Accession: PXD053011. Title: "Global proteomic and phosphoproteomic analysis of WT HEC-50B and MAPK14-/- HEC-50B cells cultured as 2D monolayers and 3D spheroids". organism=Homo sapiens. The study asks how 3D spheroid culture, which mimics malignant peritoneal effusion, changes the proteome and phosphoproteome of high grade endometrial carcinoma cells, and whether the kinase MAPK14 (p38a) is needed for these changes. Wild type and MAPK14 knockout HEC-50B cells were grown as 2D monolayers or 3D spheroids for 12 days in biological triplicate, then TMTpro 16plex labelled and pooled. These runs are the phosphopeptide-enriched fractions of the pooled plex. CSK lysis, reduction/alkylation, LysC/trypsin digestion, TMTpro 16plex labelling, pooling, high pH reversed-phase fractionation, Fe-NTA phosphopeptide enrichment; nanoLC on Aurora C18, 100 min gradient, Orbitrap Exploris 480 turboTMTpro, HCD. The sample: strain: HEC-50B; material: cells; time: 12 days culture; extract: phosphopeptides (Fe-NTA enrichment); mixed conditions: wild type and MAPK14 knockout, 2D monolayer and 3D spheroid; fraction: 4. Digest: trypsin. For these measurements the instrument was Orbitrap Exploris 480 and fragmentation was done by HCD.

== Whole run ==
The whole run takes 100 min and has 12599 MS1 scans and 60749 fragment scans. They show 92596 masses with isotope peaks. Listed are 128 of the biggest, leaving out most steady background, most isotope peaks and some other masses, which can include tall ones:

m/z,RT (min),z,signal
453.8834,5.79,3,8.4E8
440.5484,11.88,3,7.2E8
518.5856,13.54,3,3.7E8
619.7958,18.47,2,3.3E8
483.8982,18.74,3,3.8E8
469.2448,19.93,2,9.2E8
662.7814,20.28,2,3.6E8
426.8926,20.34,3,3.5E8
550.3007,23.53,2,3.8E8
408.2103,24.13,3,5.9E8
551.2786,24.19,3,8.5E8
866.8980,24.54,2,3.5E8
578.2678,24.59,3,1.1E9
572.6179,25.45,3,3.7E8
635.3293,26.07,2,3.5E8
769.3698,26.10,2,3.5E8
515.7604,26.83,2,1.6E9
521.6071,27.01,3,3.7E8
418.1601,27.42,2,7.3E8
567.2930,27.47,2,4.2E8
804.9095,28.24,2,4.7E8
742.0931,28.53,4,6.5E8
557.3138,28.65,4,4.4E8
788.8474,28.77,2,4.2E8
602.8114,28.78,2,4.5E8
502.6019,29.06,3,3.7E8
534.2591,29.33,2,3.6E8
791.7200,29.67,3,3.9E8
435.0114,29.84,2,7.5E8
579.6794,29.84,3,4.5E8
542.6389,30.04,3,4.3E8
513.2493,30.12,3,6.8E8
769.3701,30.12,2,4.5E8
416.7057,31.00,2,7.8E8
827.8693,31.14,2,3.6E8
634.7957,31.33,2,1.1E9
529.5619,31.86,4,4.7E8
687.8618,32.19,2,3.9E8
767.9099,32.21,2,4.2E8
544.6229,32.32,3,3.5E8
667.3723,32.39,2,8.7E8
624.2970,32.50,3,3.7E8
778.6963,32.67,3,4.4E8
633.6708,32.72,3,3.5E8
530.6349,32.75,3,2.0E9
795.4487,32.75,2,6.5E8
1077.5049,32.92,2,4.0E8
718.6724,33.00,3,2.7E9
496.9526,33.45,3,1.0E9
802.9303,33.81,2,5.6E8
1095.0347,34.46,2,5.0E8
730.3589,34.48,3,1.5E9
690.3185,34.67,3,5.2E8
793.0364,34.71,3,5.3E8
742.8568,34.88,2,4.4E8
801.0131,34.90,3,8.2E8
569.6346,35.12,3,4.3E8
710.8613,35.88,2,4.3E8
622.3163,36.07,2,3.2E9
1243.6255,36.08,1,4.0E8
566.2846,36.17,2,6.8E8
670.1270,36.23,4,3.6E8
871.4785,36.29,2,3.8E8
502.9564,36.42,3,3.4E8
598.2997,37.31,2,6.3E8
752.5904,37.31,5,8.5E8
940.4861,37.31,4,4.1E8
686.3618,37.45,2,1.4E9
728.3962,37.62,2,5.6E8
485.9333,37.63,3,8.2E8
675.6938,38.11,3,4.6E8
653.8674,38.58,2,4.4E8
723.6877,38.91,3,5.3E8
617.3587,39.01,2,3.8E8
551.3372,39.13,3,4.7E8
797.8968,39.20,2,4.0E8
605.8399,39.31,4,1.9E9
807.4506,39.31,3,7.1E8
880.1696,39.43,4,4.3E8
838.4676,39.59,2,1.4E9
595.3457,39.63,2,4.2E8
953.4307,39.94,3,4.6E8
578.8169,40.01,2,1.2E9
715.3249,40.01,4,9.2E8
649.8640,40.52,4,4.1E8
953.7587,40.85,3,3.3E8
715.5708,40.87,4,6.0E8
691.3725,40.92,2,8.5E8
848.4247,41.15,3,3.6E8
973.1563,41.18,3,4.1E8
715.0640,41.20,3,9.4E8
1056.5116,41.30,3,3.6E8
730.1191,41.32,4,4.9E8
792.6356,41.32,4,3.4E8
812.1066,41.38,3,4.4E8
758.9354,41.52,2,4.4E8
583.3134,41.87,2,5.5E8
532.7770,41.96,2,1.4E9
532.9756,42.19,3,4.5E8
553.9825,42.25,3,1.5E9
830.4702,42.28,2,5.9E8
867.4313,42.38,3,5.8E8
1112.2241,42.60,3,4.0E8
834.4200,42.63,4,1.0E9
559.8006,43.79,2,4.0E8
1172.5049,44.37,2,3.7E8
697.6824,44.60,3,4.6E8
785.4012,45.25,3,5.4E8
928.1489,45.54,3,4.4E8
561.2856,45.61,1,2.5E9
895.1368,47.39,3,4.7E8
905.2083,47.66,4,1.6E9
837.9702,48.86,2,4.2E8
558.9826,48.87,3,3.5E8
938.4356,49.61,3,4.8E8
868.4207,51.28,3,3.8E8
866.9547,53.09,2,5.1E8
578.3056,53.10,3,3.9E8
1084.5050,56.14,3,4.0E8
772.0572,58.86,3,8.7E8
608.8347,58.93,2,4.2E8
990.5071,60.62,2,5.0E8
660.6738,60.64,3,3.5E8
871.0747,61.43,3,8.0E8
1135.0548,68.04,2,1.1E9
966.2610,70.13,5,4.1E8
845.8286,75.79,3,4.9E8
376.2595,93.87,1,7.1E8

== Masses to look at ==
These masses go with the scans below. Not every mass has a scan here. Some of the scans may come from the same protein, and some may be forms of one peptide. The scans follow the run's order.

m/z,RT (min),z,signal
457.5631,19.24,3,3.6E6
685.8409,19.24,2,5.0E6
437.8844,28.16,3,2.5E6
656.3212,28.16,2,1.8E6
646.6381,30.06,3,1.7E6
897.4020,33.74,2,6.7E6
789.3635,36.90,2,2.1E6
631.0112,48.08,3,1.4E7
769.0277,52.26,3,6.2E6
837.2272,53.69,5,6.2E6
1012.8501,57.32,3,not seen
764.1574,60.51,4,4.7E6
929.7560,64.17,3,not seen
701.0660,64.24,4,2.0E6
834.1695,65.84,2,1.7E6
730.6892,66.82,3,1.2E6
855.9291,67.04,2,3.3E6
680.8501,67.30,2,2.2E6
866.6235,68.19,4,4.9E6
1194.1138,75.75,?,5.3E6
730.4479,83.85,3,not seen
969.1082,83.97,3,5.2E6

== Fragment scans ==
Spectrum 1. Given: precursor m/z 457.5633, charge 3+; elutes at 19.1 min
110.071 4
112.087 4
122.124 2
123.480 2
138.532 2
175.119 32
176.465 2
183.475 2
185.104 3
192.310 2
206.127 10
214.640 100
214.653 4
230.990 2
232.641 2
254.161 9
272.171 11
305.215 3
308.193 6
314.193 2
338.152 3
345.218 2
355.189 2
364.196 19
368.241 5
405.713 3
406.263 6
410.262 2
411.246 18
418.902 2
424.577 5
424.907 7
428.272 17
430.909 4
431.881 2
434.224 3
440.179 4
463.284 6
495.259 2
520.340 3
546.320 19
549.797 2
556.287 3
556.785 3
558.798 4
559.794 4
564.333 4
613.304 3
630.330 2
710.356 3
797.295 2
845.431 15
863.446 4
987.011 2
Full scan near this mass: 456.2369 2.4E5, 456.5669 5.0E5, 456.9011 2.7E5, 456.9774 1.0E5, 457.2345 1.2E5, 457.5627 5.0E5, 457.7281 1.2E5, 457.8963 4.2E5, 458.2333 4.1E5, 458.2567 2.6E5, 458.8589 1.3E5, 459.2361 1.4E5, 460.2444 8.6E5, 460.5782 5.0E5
Best match: [+304.2071]-TGT[+79.9663]PSDPRR
Probability: 99%
Annotated peaks:
mz,ion
175.119,y1
428.272,y3
214.640,y3++
630.330,y5
364.196,y6++
406.263,b1
463.284,b2
314.193,y2-NH3
410.262,y3-H2O
411.246,y3-NH3
206.127,y3-NH3++
613.304,y5-NH3
710.356,y6-NH3
355.189,y6-H2O++
405.713,y7-H3PO4++
434.224,y8-H3PO4++
546.320,b3-H3PO4
845.431,b6-H3PO4
549.797,b8-H3PO4++
424.907,precursor-H3PO4+++
254.161,int. PR
112.087,R-NH3 immonium
305.215,cleaved tag

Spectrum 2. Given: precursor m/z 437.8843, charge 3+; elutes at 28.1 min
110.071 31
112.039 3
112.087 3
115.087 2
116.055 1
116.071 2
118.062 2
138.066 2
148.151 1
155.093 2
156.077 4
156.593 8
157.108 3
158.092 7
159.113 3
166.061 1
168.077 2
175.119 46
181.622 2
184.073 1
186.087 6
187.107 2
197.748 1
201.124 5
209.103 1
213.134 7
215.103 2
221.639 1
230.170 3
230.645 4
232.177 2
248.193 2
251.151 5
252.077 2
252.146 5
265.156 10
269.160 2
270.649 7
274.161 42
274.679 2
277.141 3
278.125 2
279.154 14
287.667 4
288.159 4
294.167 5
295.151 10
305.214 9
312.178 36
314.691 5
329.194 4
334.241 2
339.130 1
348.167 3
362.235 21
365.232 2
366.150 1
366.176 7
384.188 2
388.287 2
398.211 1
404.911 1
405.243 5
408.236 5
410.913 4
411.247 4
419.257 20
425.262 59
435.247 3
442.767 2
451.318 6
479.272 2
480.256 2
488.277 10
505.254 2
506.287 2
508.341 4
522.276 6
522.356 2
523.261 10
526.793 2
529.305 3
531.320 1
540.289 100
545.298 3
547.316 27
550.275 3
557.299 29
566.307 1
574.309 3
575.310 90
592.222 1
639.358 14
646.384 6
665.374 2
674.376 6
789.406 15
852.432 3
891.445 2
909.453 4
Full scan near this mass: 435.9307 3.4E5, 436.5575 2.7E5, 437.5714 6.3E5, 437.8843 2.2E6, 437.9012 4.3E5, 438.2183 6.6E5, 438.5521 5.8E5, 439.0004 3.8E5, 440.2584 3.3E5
Best match: [+304.2071]-GGSS[+79.9663]VDLHR
Probability: 90%
Other possibilities: [+304.2071]-GGS[+79.9663]SVDLHR [5%]
Same sequence; the site is what is uncertain.
Annotated peaks (best match):
mz,ion
175.119,y1
312.178,y2
156.593,y2++
425.262,y3
213.134,y3++
540.289,y4
270.649,y4++
639.358,y5
362.235,b1
419.257,b2
506.287,b3
157.108,y1-H2O
158.092,y1-NH3
294.167,y2-H2O
295.151,y2-NH3
408.236,y3-NH3
522.276,y4-H2O
523.261,y4-NH3
398.211,y7-H3PO4++
852.432,y8-H3PO4
488.277,b3-H2O
575.310,b4-H3PO4
674.376,b5-H3PO4
789.406,b6-H3PO4
334.241,a1
187.107,int. VD-CO
215.103,int. VD
251.151,int. LH
366.176,int. DLH
110.071,H immonium
112.087,R-NH3 immonium
305.214,cleaved tag

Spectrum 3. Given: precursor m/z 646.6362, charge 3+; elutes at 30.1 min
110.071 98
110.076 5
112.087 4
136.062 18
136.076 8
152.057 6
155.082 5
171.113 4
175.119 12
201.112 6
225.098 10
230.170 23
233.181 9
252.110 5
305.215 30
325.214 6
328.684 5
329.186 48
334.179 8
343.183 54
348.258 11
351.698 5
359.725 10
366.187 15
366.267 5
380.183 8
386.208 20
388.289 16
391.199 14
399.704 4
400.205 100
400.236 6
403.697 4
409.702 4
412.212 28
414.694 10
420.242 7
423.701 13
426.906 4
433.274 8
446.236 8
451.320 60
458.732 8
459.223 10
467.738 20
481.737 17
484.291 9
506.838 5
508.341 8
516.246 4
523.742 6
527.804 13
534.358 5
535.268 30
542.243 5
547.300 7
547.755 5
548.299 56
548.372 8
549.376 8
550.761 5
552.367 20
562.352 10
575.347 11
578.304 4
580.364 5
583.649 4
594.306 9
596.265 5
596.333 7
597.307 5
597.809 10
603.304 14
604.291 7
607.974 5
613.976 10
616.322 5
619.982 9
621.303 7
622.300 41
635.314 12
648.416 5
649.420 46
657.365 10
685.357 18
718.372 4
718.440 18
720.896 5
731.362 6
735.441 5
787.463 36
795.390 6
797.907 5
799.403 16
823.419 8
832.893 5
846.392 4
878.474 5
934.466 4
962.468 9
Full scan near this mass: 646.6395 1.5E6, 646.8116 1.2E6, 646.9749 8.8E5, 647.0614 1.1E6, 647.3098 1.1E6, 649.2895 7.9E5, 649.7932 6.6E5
Best match: [+304.2071]-QDHNYC[+57.0215]S[+79.9663]PTK[+304.2071]
Probability: 90%
Annotated peaks:
mz,ion
451.320,y1
552.367,y2
649.420,y3
325.214,y3++
433.274,b1
548.299,b2
685.357,b3
343.183,b3++
799.403,b4
400.205,b4++
962.468,b5
481.737,b5++
534.358,y2-H2O
718.440,y4-H3PO4
359.725,y4-H3PO4++
399.704,y4-H2O++
878.474,y5-H3PO4
334.179,b3-H2O++
391.199,b4-H2O++
596.265,b7-H3PO4++
657.365,a3
934.466,a5
613.976,precursor-H3PO4+++
252.110,int. HN
110.071,H immonium
136.076,Y immonium
305.215,cleaved tag

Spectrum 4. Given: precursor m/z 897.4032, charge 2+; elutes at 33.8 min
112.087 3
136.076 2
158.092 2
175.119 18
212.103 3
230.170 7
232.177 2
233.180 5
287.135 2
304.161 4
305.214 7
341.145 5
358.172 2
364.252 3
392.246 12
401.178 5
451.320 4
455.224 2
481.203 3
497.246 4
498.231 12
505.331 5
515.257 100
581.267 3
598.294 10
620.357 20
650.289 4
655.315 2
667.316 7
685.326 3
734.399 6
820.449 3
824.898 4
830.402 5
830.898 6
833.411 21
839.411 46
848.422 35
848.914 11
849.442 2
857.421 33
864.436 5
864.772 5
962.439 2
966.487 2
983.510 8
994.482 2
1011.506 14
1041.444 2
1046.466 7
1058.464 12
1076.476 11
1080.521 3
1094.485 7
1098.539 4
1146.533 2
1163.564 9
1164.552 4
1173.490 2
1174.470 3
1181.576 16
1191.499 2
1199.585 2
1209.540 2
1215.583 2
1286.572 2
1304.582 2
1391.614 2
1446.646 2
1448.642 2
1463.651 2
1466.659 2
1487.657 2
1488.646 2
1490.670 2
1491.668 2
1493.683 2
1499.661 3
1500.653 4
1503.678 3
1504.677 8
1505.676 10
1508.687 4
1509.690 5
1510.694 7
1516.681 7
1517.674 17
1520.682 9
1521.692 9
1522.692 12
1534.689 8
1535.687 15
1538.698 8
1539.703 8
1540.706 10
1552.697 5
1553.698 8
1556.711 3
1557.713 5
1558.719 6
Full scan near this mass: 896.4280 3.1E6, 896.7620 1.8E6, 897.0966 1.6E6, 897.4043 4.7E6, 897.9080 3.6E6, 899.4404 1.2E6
Best match: [+304.2071]-SLDNNYST[+79.9663]PNER
Probability: 99%
Annotated peaks:
mz,ion
175.119,y1
304.161,y2
515.257,y4
392.246,b1
505.331,b2
620.357,b3
734.399,b4
1011.506,b6
1098.539,b7
158.092,y1-NH3
287.135,y2-NH3
401.178,y3-NH3
497.246,y4-H2O
498.231,y4-NH3
598.294,y5-H3PO4
685.326,y6-H3PO4
962.439,y8-H3PO4
1076.476,y9-H3PO4
1191.499,y10-H3PO4
1304.582,y11-H3PO4
994.482,b6-NH3
1080.521,b7-H2O
1181.576,b8-H3PO4
364.252,a1
983.510,a6
848.422,precursor-H3PO4++
212.103,int. PN
341.145,int. PNE
112.087,R-NH3 immonium
136.076,Y immonium
305.214,cleaved tag

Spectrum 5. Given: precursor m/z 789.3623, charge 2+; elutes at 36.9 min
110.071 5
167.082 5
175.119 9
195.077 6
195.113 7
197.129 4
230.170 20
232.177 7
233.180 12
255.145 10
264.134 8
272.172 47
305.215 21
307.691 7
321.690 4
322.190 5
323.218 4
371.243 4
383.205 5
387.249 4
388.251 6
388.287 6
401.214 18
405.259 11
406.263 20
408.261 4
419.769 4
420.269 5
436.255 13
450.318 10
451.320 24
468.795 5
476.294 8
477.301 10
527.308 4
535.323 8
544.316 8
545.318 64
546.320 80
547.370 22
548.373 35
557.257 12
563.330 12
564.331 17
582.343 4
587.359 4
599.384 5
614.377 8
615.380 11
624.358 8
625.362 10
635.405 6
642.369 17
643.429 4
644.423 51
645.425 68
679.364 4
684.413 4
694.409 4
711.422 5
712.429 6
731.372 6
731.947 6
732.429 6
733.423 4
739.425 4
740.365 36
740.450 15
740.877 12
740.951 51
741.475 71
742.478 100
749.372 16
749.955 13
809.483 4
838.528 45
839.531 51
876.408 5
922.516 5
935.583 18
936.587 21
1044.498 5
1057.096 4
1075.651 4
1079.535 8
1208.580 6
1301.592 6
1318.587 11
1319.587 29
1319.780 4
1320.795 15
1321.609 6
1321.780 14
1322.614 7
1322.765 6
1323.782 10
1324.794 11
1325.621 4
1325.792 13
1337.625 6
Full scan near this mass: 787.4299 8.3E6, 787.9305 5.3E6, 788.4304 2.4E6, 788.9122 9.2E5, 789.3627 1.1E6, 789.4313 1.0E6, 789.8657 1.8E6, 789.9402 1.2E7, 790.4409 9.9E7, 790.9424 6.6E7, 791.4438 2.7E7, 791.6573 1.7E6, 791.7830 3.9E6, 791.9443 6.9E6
Best match: [+304.2071]-MVS[+79.9663]TSATDEPR
Probability: 85%
Other possibilities: another sequence or form [15%]
Annotated peaks:
mz,ion
175.119,y1
272.172,y2
401.214,y3
876.408,y8
436.255,b1
535.323,b2
255.145,y2-NH3
383.205,y3-H2O
1044.498,y10-H3PO4
1079.535,b8-H3PO4
1208.580,b9-H3PO4
408.261,a1
305.215,cleaved tag

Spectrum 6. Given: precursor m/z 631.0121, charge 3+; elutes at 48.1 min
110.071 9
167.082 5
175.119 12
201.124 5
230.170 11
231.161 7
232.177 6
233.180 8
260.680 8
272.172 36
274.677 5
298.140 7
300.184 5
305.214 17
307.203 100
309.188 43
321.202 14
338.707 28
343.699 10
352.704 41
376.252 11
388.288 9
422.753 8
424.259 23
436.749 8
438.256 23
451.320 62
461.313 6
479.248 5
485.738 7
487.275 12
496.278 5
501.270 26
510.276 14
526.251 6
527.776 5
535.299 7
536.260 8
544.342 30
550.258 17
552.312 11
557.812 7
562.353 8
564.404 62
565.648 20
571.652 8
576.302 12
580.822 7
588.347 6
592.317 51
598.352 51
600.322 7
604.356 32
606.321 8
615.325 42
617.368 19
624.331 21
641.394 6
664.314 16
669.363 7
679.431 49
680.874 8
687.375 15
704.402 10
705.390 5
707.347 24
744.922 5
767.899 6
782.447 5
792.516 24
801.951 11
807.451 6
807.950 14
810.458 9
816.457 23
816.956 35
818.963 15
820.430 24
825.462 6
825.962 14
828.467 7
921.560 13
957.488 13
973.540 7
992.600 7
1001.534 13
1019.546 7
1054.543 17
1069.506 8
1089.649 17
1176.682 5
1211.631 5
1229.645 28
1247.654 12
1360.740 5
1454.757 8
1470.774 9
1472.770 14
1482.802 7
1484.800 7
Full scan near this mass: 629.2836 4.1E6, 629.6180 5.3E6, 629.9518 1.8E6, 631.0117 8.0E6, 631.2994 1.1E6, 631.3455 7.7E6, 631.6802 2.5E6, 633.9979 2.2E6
Best match: [+304.2071]-RSS[+79.9663]SPAELDLK[+304.2071]
Probability: 90%
Other possibilities: [+304.2071]-RSSS[+79.9663]PAELDLK[+304.2071] [5%]
Same sequence; the site is what is uncertain.
Annotated peaks (best match):
mz,ion
451.320,y1
564.404,y2
679.431,y3
792.516,y4
921.560,y5
992.600,y6
1089.649,y7
1176.682,y8
461.313,b1
231.161,b1++
274.677,b2++
485.738,b6++
550.258,b7++
664.314,b9++
707.347,y10-NH3++
617.368,b3-H3PO4
309.188,b3-H3PO4++
704.402,b4-H3PO4
352.704,b4-H3PO4++
436.749,b6-H3PO4++
1001.534,b7-H3PO4
501.270,b7-H3PO4++
557.812,b8-H3PO4++
1229.645,b9-H3PO4
615.325,b9-H3PO4++
598.352,precursor-H3PO4+++
298.140,int. PAE
526.251,int. PAELD
305.214,cleaved tag

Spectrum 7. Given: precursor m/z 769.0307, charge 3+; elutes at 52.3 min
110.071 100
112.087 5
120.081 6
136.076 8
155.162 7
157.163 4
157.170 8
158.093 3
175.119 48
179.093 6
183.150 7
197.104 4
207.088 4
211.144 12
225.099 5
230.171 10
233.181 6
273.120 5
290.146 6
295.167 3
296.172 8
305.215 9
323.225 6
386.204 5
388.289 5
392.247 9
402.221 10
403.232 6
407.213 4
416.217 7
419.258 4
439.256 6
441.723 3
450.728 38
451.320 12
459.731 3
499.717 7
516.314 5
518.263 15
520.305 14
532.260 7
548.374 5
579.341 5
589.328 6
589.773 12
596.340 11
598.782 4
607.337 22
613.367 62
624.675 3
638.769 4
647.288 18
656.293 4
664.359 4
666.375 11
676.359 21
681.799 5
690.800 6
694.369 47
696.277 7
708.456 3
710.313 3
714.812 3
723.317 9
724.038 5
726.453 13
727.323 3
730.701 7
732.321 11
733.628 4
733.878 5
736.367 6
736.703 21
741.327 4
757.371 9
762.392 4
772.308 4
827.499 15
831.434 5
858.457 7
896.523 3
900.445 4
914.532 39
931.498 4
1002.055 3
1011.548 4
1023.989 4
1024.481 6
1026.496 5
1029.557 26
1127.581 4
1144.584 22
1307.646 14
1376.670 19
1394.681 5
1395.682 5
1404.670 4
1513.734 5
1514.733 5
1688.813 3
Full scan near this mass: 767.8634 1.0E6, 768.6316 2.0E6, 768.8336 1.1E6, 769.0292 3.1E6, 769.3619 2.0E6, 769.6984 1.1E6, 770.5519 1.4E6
Best match: [+304.2071]-SQSSHS[+79.9663]YDDSTLPLIDR
Probability: 99%
Annotated peaks:
mz,ion
175.119,y1
290.146,y2
403.232,y3
516.314,y4
613.367,y5
726.453,y6
827.499,y7
914.532,y8
1029.557,y9
1144.584,y10
1307.646,y11
392.247,b1
520.305,b2
607.337,b3
694.369,b4
831.434,b5
416.217,b5++
499.717,b6++
638.769,b8++
696.277,b9++
158.093,y1-NH3
273.120,y2-NH3
386.204,y3-NH3
596.340,y5-NH3
896.523,y8-H2O
1011.548,y9-H2O
1376.670,y12-H3PO4
1513.734,y13-H3PO4
757.371,y13-H3PO4++
589.328,b3-H2O
676.359,b4-H2O
407.213,b5-H2O++
900.445,b6-H3PO4
450.728,b6-H3PO4++
532.260,b7-H3PO4++
589.773,b8-H3PO4++
647.288,b9-H3PO4++
690.800,b10-H3PO4++
741.327,b11-H3PO4++
579.341,a3
666.375,a4
736.367,precursor-H3PO4+++
183.150,int. LP-CO
197.104,int. SH-CO
207.088,int. SH-H2O
211.144,int. LP
225.099,int. SH
439.256,int. PLID
110.071,H immonium
112.087,R-NH3 immonium
136.076,Y immonium
305.215,cleaved tag
1514.733,y13-H3PO4 isotope

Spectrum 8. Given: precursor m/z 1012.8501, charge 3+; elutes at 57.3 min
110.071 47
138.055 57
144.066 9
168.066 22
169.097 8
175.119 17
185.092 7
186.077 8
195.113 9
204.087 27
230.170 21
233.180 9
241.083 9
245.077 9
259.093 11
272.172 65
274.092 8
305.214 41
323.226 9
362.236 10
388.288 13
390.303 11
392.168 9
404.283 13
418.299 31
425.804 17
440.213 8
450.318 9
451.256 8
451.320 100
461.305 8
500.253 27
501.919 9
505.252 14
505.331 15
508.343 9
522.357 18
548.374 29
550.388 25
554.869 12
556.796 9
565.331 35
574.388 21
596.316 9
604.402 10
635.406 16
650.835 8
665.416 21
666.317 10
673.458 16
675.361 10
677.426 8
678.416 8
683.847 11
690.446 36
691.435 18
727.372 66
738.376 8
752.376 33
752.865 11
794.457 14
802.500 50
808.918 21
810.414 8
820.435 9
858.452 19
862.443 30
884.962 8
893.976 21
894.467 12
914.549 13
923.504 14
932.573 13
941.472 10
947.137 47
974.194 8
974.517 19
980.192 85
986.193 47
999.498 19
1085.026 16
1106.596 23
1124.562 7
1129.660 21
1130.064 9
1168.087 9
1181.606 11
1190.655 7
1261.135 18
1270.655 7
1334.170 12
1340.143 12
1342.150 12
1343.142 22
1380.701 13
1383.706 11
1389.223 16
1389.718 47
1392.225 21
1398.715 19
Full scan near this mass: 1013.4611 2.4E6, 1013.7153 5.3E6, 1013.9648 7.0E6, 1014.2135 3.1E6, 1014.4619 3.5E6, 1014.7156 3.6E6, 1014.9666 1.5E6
Best match: [+304.2071]-ISVSLQEEASGGSLAAPART[+79.9663]PTQEPR
Probability: 85%
Other possibilities: another sequence or form [15%]
Annotated peaks:
mz,ion
175.119,y1
272.172,y2
727.372,y6
418.299,b1
505.331,b2
604.402,b3
691.435,b4
932.573,b6
1190.655,b8
810.414,y7-H3PO4
1124.562,y22-H3PO4++
1168.087,y23-H3PO4++
1261.135,y25-H3PO4++
1106.596,b20-H3PO4++
390.303,a1
980.192,precursor-H3PO4+++
305.214,cleaved tag

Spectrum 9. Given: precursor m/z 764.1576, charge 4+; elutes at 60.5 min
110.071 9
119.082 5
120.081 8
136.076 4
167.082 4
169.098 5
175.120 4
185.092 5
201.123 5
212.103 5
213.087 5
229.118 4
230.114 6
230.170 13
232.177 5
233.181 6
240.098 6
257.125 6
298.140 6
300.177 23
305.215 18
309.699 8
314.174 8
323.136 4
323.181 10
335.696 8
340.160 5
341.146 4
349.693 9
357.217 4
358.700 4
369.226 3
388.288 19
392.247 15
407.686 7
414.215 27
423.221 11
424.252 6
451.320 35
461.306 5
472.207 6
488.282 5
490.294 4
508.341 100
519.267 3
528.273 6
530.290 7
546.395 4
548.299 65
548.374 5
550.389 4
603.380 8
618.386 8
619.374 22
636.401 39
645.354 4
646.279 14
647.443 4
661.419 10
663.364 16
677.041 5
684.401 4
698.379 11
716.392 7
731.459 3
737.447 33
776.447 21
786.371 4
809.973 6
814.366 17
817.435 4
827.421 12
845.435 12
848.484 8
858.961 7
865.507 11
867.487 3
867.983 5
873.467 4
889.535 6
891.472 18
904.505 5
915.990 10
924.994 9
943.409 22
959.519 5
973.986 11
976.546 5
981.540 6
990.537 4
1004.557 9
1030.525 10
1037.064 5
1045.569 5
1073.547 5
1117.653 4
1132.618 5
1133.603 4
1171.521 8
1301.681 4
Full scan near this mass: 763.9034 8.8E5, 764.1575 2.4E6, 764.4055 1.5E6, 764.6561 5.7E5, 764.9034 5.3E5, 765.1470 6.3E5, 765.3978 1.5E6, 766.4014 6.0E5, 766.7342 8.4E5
Best match: [+304.2071]-SSS[+79.9663]PAELDLK[+304.2071]DDLQQTQGK[+304.2071] with an M+1 precursor
Probability: 70%
Other possibilities: [+304.2071]-SS[+79.9663]SPAELDLK[+304.2071]DDLQQTQGK[+304.2071] with an M+1 precursor [25%]
Same sequence; the site is what is uncertain.
Annotated peaks (best match):
mz,ion
451.320,y1
508.341,y2
636.401,y3
737.447,y4
369.226,y4++
865.507,y5
392.247,b1
646.279,b3
814.366,b5
943.409,b6
1171.521,b8
858.961,b10++
973.986,b12++
1030.525,b13++
618.386,y3-H2O
619.374,y3-NH3
848.484,y5-NH3
424.252,y5-H2O++
976.546,y6-NH3
488.282,y6-H2O++
548.299,b3-H3PO4
645.354,b4-H3PO4
716.392,b5-H3PO4
845.435,b6-H3PO4
1073.547,b8-H3PO4
809.973,b10-H3PO4++
867.487,b11-H3PO4++
924.994,b12-H3PO4++
981.540,b13-H3PO4++
1045.569,b14-H3PO4++
786.371,a5
169.098,int. PA
201.123,int. LD-CO
212.103,int. QT-H2O
229.118,int. LD
230.114,int. QT
257.125,int. QQ
298.140,int. PAE
472.207,int. DDLQ
546.395,int. LK[+304.2071]
661.419,int. DLK[+304.2071]
663.364,int. K[+304.2071]DD
776.447,int. DLK[+304.2071]D
305.215,cleaved tag
867.983,b11-H3PO4++ isotope

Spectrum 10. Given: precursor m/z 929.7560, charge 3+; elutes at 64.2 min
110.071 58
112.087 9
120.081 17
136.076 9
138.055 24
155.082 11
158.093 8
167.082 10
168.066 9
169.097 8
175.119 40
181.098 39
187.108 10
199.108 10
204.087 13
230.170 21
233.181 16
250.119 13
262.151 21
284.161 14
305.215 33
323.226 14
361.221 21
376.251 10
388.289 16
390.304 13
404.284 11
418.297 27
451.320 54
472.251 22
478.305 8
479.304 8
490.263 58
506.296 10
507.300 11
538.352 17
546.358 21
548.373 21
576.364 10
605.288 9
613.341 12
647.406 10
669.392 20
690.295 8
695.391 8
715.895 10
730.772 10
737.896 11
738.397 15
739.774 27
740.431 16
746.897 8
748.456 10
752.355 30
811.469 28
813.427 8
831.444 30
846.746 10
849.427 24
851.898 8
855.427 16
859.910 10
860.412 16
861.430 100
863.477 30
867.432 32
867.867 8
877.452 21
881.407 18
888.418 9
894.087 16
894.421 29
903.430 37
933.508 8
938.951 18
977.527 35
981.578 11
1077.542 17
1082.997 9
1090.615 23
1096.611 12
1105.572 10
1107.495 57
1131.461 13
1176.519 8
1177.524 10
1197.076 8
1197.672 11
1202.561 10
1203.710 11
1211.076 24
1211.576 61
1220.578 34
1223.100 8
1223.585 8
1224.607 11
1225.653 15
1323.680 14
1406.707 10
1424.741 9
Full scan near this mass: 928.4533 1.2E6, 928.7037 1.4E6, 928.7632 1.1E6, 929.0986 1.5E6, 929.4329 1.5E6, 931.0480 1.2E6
Best match: [+304.2071]-LQTT[+79.9663]DNLLPMS[+79.9663]PEEFDEVSR with an M+2 precursor
Probability: 90%
Annotated peaks:
mz,ion
175.119,y1
262.151,y2
361.221,y3
490.263,y4
605.288,y5
752.355,y6
881.407,y7
1107.495,y9
418.297,b1
546.358,b2
647.406,b3
158.093,y1-NH3
472.251,y4-H2O
1176.519,y10-H3PO4
390.304,a1
112.087,R-NH3 immonium
120.081,F immonium
305.215,cleaved tag
1177.524,y10-H3PO4 isotope

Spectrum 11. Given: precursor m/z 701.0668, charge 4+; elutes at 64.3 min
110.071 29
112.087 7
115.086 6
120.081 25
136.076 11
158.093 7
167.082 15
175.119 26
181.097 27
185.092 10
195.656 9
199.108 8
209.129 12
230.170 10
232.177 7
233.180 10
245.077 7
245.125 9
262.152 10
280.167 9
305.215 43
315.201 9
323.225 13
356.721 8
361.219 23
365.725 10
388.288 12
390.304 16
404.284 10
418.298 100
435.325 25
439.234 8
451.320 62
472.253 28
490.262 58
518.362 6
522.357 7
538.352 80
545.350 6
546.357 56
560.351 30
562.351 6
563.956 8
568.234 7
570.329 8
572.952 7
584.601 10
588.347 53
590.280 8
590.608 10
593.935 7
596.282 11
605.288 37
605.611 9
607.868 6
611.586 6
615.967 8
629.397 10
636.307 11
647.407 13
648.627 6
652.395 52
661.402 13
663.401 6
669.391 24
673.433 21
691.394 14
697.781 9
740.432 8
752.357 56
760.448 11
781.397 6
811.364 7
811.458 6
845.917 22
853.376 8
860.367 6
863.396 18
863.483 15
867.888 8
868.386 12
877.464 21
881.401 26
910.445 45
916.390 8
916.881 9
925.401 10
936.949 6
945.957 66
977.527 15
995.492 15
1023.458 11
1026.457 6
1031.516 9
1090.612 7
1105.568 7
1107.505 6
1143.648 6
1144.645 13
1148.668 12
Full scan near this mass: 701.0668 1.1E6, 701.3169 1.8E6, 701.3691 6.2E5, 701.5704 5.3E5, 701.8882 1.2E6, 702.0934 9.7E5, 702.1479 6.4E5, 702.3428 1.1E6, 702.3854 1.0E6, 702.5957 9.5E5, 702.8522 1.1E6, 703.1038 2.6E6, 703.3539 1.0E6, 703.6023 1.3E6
Best match: [+304.2071]-LQTT[+79.9663]DNLLPM[+15.9949]S[+79.9663]PEEFDEVSR
Probability: 80%
Other possibilities: [+304.2071]-LQT[+79.9663]TDNLLPM[+15.9949]S[+79.9663]PEEFDEVSR [15%]
Same sequence; the site is what is uncertain.
Annotated peaks (best match):
mz,ion
175.119,y1
262.152,y2
361.219,y3
490.262,y4
605.288,y5
752.357,y6
881.401,y7
1107.505,y9
418.298,b1
546.357,b2
647.407,b3
158.093,y1-NH3
245.125,y2-NH3
472.253,y4-H2O
863.396,y7-H2O
629.397,b3-H2O
390.304,a1
518.362,a2
112.087,R-NH3 immonium
120.081,F immonium
305.215,cleaved tag

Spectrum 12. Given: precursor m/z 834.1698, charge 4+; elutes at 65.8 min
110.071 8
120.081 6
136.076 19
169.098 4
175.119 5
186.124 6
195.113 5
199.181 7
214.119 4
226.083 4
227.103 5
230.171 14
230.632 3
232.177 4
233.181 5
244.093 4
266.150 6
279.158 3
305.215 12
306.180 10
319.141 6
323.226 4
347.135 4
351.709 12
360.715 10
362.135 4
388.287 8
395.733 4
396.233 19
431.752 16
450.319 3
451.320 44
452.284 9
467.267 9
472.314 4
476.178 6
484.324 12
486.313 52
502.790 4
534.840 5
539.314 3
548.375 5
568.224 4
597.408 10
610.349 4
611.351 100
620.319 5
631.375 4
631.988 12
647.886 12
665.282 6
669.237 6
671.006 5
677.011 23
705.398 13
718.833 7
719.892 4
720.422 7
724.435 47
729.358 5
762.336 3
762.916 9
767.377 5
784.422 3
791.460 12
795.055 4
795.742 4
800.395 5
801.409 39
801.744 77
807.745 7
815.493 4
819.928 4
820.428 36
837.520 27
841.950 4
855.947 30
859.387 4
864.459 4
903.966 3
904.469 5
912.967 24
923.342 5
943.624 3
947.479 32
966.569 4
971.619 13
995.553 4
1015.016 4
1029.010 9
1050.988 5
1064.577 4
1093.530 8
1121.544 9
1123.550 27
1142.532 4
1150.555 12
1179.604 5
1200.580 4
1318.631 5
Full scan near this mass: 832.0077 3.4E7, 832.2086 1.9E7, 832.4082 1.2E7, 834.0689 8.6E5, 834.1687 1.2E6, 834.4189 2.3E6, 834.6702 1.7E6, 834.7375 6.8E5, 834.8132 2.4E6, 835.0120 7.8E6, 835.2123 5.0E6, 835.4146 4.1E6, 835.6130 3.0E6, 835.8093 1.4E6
Best match: [+304.2071]-FSK[+304.2071]PPEDDDANS[+79.9663]YENVLIC[+57.0215]K[+304.2071]
Probability: 98%
Annotated peaks:
mz,ion
451.320,y1
611.351,y2
306.180,y2++
724.435,y3
837.520,y4
452.284,b1
539.314,b2
971.619,b3
486.313,b3++
534.840,b4++
647.886,b6++
705.398,b7++
762.916,b8++
820.428,b9++
855.947,b10++
912.967,b11++
903.966,b11-H2O++
947.479,b12-H3PO4++
1029.010,b13-H3PO4++
1093.530,b14-H3PO4++
1150.555,b15-H3PO4++
943.624,a3
186.124,int. NV-CO
195.113,int. PP
214.119,int. NV
226.083,int. EN-H2O
227.103,int. PE
244.093,int. EN
669.237,int. PPEDDD
120.081,F immonium
136.076,Y immonium
305.215,cleaved tag
904.469,b11-H2O++ isotope

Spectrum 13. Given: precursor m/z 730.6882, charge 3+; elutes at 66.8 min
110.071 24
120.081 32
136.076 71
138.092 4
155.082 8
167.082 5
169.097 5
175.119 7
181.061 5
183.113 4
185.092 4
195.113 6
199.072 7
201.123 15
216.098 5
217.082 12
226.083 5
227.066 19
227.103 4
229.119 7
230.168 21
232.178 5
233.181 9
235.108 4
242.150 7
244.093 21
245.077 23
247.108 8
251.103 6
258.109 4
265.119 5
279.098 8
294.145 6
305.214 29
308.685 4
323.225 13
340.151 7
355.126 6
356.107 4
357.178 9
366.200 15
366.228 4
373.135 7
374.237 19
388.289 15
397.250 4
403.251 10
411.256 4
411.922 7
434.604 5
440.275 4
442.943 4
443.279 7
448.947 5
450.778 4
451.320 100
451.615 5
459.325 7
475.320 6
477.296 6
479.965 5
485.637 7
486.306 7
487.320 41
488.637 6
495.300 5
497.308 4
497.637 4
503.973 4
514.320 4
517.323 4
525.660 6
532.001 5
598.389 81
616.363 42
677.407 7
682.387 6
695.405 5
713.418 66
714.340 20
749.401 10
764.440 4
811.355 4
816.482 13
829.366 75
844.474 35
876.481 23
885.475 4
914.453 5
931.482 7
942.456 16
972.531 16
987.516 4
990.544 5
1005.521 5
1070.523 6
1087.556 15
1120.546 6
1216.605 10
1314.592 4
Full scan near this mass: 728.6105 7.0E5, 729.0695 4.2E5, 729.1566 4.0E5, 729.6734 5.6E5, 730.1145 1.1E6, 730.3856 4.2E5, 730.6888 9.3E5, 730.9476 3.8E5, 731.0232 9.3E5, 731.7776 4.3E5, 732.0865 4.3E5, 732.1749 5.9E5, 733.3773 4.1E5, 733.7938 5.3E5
Best match: [+304.2071]-S[+79.9663]LEDLQDEYDFK[+304.2071]
Probability: 99%
Annotated peaks:
mz,ion
451.320,y1
598.389,y2
713.418,y3
876.481,y4
1005.521,y5
1120.546,y6
714.340,b3
829.366,b4
942.456,b5
1070.523,b6
1314.592,b8
695.405,y3-H2O
987.516,y5-H2O
487.320,b2-H3PO4
616.363,b3-H3PO4
811.355,b4-H2O
844.474,b5-H3PO4
972.531,b6-H3PO4
1087.556,b7-H3PO4
1216.605,b8-H3PO4
914.453,a5
201.123,int. DL-CO
216.098,int. QD-CO
217.082,int. ED-CO
227.066,int. ED-H2O
229.119,int. DL
242.150,int. LQ
244.093,int. QD
245.077,int. ED
251.103,int. YD-CO
279.098,int. YD
355.126,int. QDE-H2O
357.178,int. DLQ
373.135,int. QDE
120.081,F immonium
136.076,Y immonium
305.214,cleaved tag

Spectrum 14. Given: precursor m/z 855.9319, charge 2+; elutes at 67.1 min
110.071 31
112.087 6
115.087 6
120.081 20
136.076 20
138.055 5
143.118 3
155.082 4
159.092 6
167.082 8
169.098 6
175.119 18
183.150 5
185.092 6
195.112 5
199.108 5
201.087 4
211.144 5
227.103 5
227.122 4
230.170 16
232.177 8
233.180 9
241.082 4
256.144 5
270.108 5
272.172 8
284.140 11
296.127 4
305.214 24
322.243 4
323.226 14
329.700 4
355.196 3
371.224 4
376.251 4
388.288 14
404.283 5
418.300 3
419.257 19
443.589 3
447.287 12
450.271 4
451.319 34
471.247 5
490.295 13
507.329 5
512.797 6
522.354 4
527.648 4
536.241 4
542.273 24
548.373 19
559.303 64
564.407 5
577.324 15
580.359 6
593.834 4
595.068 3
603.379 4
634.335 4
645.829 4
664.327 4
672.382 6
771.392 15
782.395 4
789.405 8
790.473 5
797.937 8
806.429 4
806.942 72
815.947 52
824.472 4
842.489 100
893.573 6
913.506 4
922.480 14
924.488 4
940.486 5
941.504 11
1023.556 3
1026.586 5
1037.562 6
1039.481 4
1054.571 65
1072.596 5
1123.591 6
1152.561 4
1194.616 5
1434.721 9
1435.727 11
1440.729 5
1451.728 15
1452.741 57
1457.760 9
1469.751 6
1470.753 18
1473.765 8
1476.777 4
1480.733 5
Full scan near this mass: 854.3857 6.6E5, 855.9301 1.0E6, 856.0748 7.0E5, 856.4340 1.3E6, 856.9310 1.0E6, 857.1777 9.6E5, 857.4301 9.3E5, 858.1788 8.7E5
Best match: [+304.2071]-NAS[+79.9663]PDGLIPWTR
Probability: 99%
Annotated peaks:
mz,ion
175.119,y1
559.303,y4
672.382,y5
842.489,y7
1054.571,y9
419.257,b1
490.295,b2
1039.481,b7
1152.561,b8
542.273,y4-NH3
824.472,y7-H2O
940.486,y8-NH3
1123.591,y10-H3PO4
1194.616,y11-H3PO4
771.392,b5-H3PO4
941.504,b7-H3PO4
806.942,precursor-H3PO4++
270.108,int. PDG
112.087,R-NH3 immonium
159.092,W immonium
305.214,cleaved tag

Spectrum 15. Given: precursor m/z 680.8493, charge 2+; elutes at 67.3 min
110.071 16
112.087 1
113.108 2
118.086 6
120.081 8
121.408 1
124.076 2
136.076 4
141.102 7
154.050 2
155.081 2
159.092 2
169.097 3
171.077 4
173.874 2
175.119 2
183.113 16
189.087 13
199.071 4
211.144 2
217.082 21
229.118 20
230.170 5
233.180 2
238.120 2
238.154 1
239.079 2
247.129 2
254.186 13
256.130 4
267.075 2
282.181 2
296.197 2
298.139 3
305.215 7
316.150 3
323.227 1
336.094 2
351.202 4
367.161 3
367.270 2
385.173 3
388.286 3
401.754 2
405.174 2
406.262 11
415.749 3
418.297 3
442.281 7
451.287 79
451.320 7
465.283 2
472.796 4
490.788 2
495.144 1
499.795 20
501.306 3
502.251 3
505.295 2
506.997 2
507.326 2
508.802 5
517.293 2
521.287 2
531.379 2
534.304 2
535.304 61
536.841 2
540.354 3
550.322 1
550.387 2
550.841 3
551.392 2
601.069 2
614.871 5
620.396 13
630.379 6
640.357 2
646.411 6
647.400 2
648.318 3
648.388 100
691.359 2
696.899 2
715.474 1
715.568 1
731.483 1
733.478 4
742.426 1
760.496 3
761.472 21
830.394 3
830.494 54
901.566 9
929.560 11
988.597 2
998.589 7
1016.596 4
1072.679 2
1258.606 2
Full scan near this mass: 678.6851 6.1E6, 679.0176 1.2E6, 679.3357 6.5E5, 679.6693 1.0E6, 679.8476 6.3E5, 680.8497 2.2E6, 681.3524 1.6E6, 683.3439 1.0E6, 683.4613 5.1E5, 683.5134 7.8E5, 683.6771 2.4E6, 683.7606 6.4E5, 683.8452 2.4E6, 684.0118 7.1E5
Best match: [+304.2071]-TELIS[+79.9663]VSEV
Probability: 99%
Annotated peaks:
mz,ion
118.086,y1
247.129,y2
406.262,b1
535.304,b2
648.388,b3
761.472,b4
229.118,y2-H2O
316.150,y3-H2O
502.251,y5-H3PO4
517.293,b2-H2O
630.379,b3-H2O
830.494,b5-H3PO4
929.560,b6-H3PO4
1016.596,b7-H3PO4
620.396,a3
733.478,a4
189.087,int. SE-CO
199.071,int. SE-H2O
217.082,int. SE
239.079,int. S[+79.9663]V-CO
267.075,int. S[+79.9663]V
305.215,cleaved tag

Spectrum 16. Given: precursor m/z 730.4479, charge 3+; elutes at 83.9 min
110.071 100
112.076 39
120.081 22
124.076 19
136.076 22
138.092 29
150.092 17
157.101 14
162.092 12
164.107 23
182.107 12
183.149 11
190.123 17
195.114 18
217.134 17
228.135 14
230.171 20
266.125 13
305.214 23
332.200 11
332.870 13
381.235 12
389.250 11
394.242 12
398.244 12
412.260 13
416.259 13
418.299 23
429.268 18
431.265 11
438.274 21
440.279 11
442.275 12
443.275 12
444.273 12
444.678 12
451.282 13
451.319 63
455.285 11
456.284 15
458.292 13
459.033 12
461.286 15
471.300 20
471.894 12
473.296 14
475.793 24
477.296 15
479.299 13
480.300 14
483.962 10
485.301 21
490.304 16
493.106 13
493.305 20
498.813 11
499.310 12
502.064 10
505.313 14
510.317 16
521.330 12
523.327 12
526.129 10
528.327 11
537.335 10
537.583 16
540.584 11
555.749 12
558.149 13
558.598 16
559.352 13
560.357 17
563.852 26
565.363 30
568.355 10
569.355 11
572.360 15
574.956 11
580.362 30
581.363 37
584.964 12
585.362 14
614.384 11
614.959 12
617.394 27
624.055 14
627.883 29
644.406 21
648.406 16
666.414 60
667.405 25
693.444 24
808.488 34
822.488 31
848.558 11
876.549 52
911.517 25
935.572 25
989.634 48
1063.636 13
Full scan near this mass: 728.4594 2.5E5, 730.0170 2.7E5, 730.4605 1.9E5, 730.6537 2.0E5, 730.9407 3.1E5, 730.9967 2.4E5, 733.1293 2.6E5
Best match: [+304.2071]-IFTPLLHQIELEK[+304.2071]
Probability: 99%
Annotated peaks:
mz,ion
451.319,y1
580.362,y2
693.444,y3
822.488,y4
935.572,y5
1063.636,y6
418.299,b1
565.363,b2
666.414,b3
876.549,b5
989.634,b6
563.852,b7++
627.883,b8++
648.406,b3-H2O
848.558,a5
461.286,int. PLLH
110.071,H immonium
120.081,F immonium
305.214,cleaved tag

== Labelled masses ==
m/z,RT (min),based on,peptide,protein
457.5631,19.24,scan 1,[+304.2071]-TGT[+79.9663]PSDPRR,CTNND1
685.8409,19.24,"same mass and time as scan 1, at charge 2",[+304.2071]-TGT[+79.9663]PSDPRR,CTNND1
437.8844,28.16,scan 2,[+304.2071]-GGSS[+79.9663]VDLHR (site uncertain),CTNND1
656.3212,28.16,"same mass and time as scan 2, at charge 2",[+304.2071]-GGSS[+79.9663]VDLHR (site uncertain),CTNND1
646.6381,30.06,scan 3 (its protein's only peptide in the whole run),[+304.2071]-QDHNYC[+57.0215]S[+79.9663]PTK[+304.2071],USPL1 (rests on one peptide)
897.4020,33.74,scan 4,[+304.2071]-SLDNNYST[+79.9663]PNER,CTNND1
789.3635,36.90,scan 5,[+304.2071]-MVS[+79.9663]TSATDEPR,PNPLA6
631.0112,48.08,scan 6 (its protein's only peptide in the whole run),[+304.2071]-RSS[+79.9663]SPAELDLK[+304.2071] (site uncertain),RALGAPA2 (rests on one peptide)
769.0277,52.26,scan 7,[+304.2071]-SQSSHS[+79.9663]YDDSTLPLIDR,CTNND1
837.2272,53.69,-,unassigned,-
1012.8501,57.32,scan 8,[+304.2071]-ISVSLQEEASGGSLAAPART[+79.9663]PTQEPR,PNPLA6
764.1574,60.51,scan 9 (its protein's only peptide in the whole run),[+304.2071]-SSS[+79.9663]PAELDLK[+304.2071]DDLQQTQGK[+304.2071] with an M+1 precursor (site uncertain),RALGAPA2 (rests on one peptide)
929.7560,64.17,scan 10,[+304.2071]-LQTT[+79.9663]DNLLPMS[+79.9663]PEEFDEVSR with an M+2 precursor,STAT1
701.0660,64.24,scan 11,[+304.2071]-LQTT[+79.9663]DNLLPM[+15.9949]S[+79.9663]PEEFDEVSR (site uncertain),STAT1
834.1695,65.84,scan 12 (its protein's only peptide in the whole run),[+304.2071]-FSK[+304.2071]PPEDDDANS[+79.9663]YENVLIC[+57.0215]K[+304.2071],LAT2 (rests on one peptide)
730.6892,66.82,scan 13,[+304.2071]-S[+79.9663]LEDLQDEYDFK[+304.2071],STAT1
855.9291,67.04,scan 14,[+304.2071]-NAS[+79.9663]PDGLIPWTR,STAT1
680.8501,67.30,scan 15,[+304.2071]-TELIS[+79.9663]VSEV,STAT1
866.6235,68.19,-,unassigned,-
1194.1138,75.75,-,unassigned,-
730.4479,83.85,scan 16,[+304.2071]-IFTPLLHQIELEK[+304.2071],G6PD
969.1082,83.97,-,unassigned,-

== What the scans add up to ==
- Scans 1, 2, 4 and 7: 4 peptides of Catenin delta-1 (CTNND1, O60716). These scans cover residues 266-274, 308-316, 859-875 and 899-910 of its 968 residues.
- Scans 5 and 8: 2 peptides of Patatin-like phospholipase domain-containing protein 6 (PNPLA6, Q8IY17). These scans cover residues 370-380 and 445-470 of its 1375 residues.
- Scans 6 and 9: 2 peptides of Ral GTPase-activating protein subunit alpha-2 (RALGAPA2, Q2PPJ7). These scans cover residues 818-837 of its 1873 residues.
- Scans 10, 11, 13, 14 and 15: 4 peptides of Signal transducer and activator of transcription 1-alpha/beta (STAT1, P42224). These scans cover residues 162-173, 530-541, 704-712 and 717-736 of its 750 residues.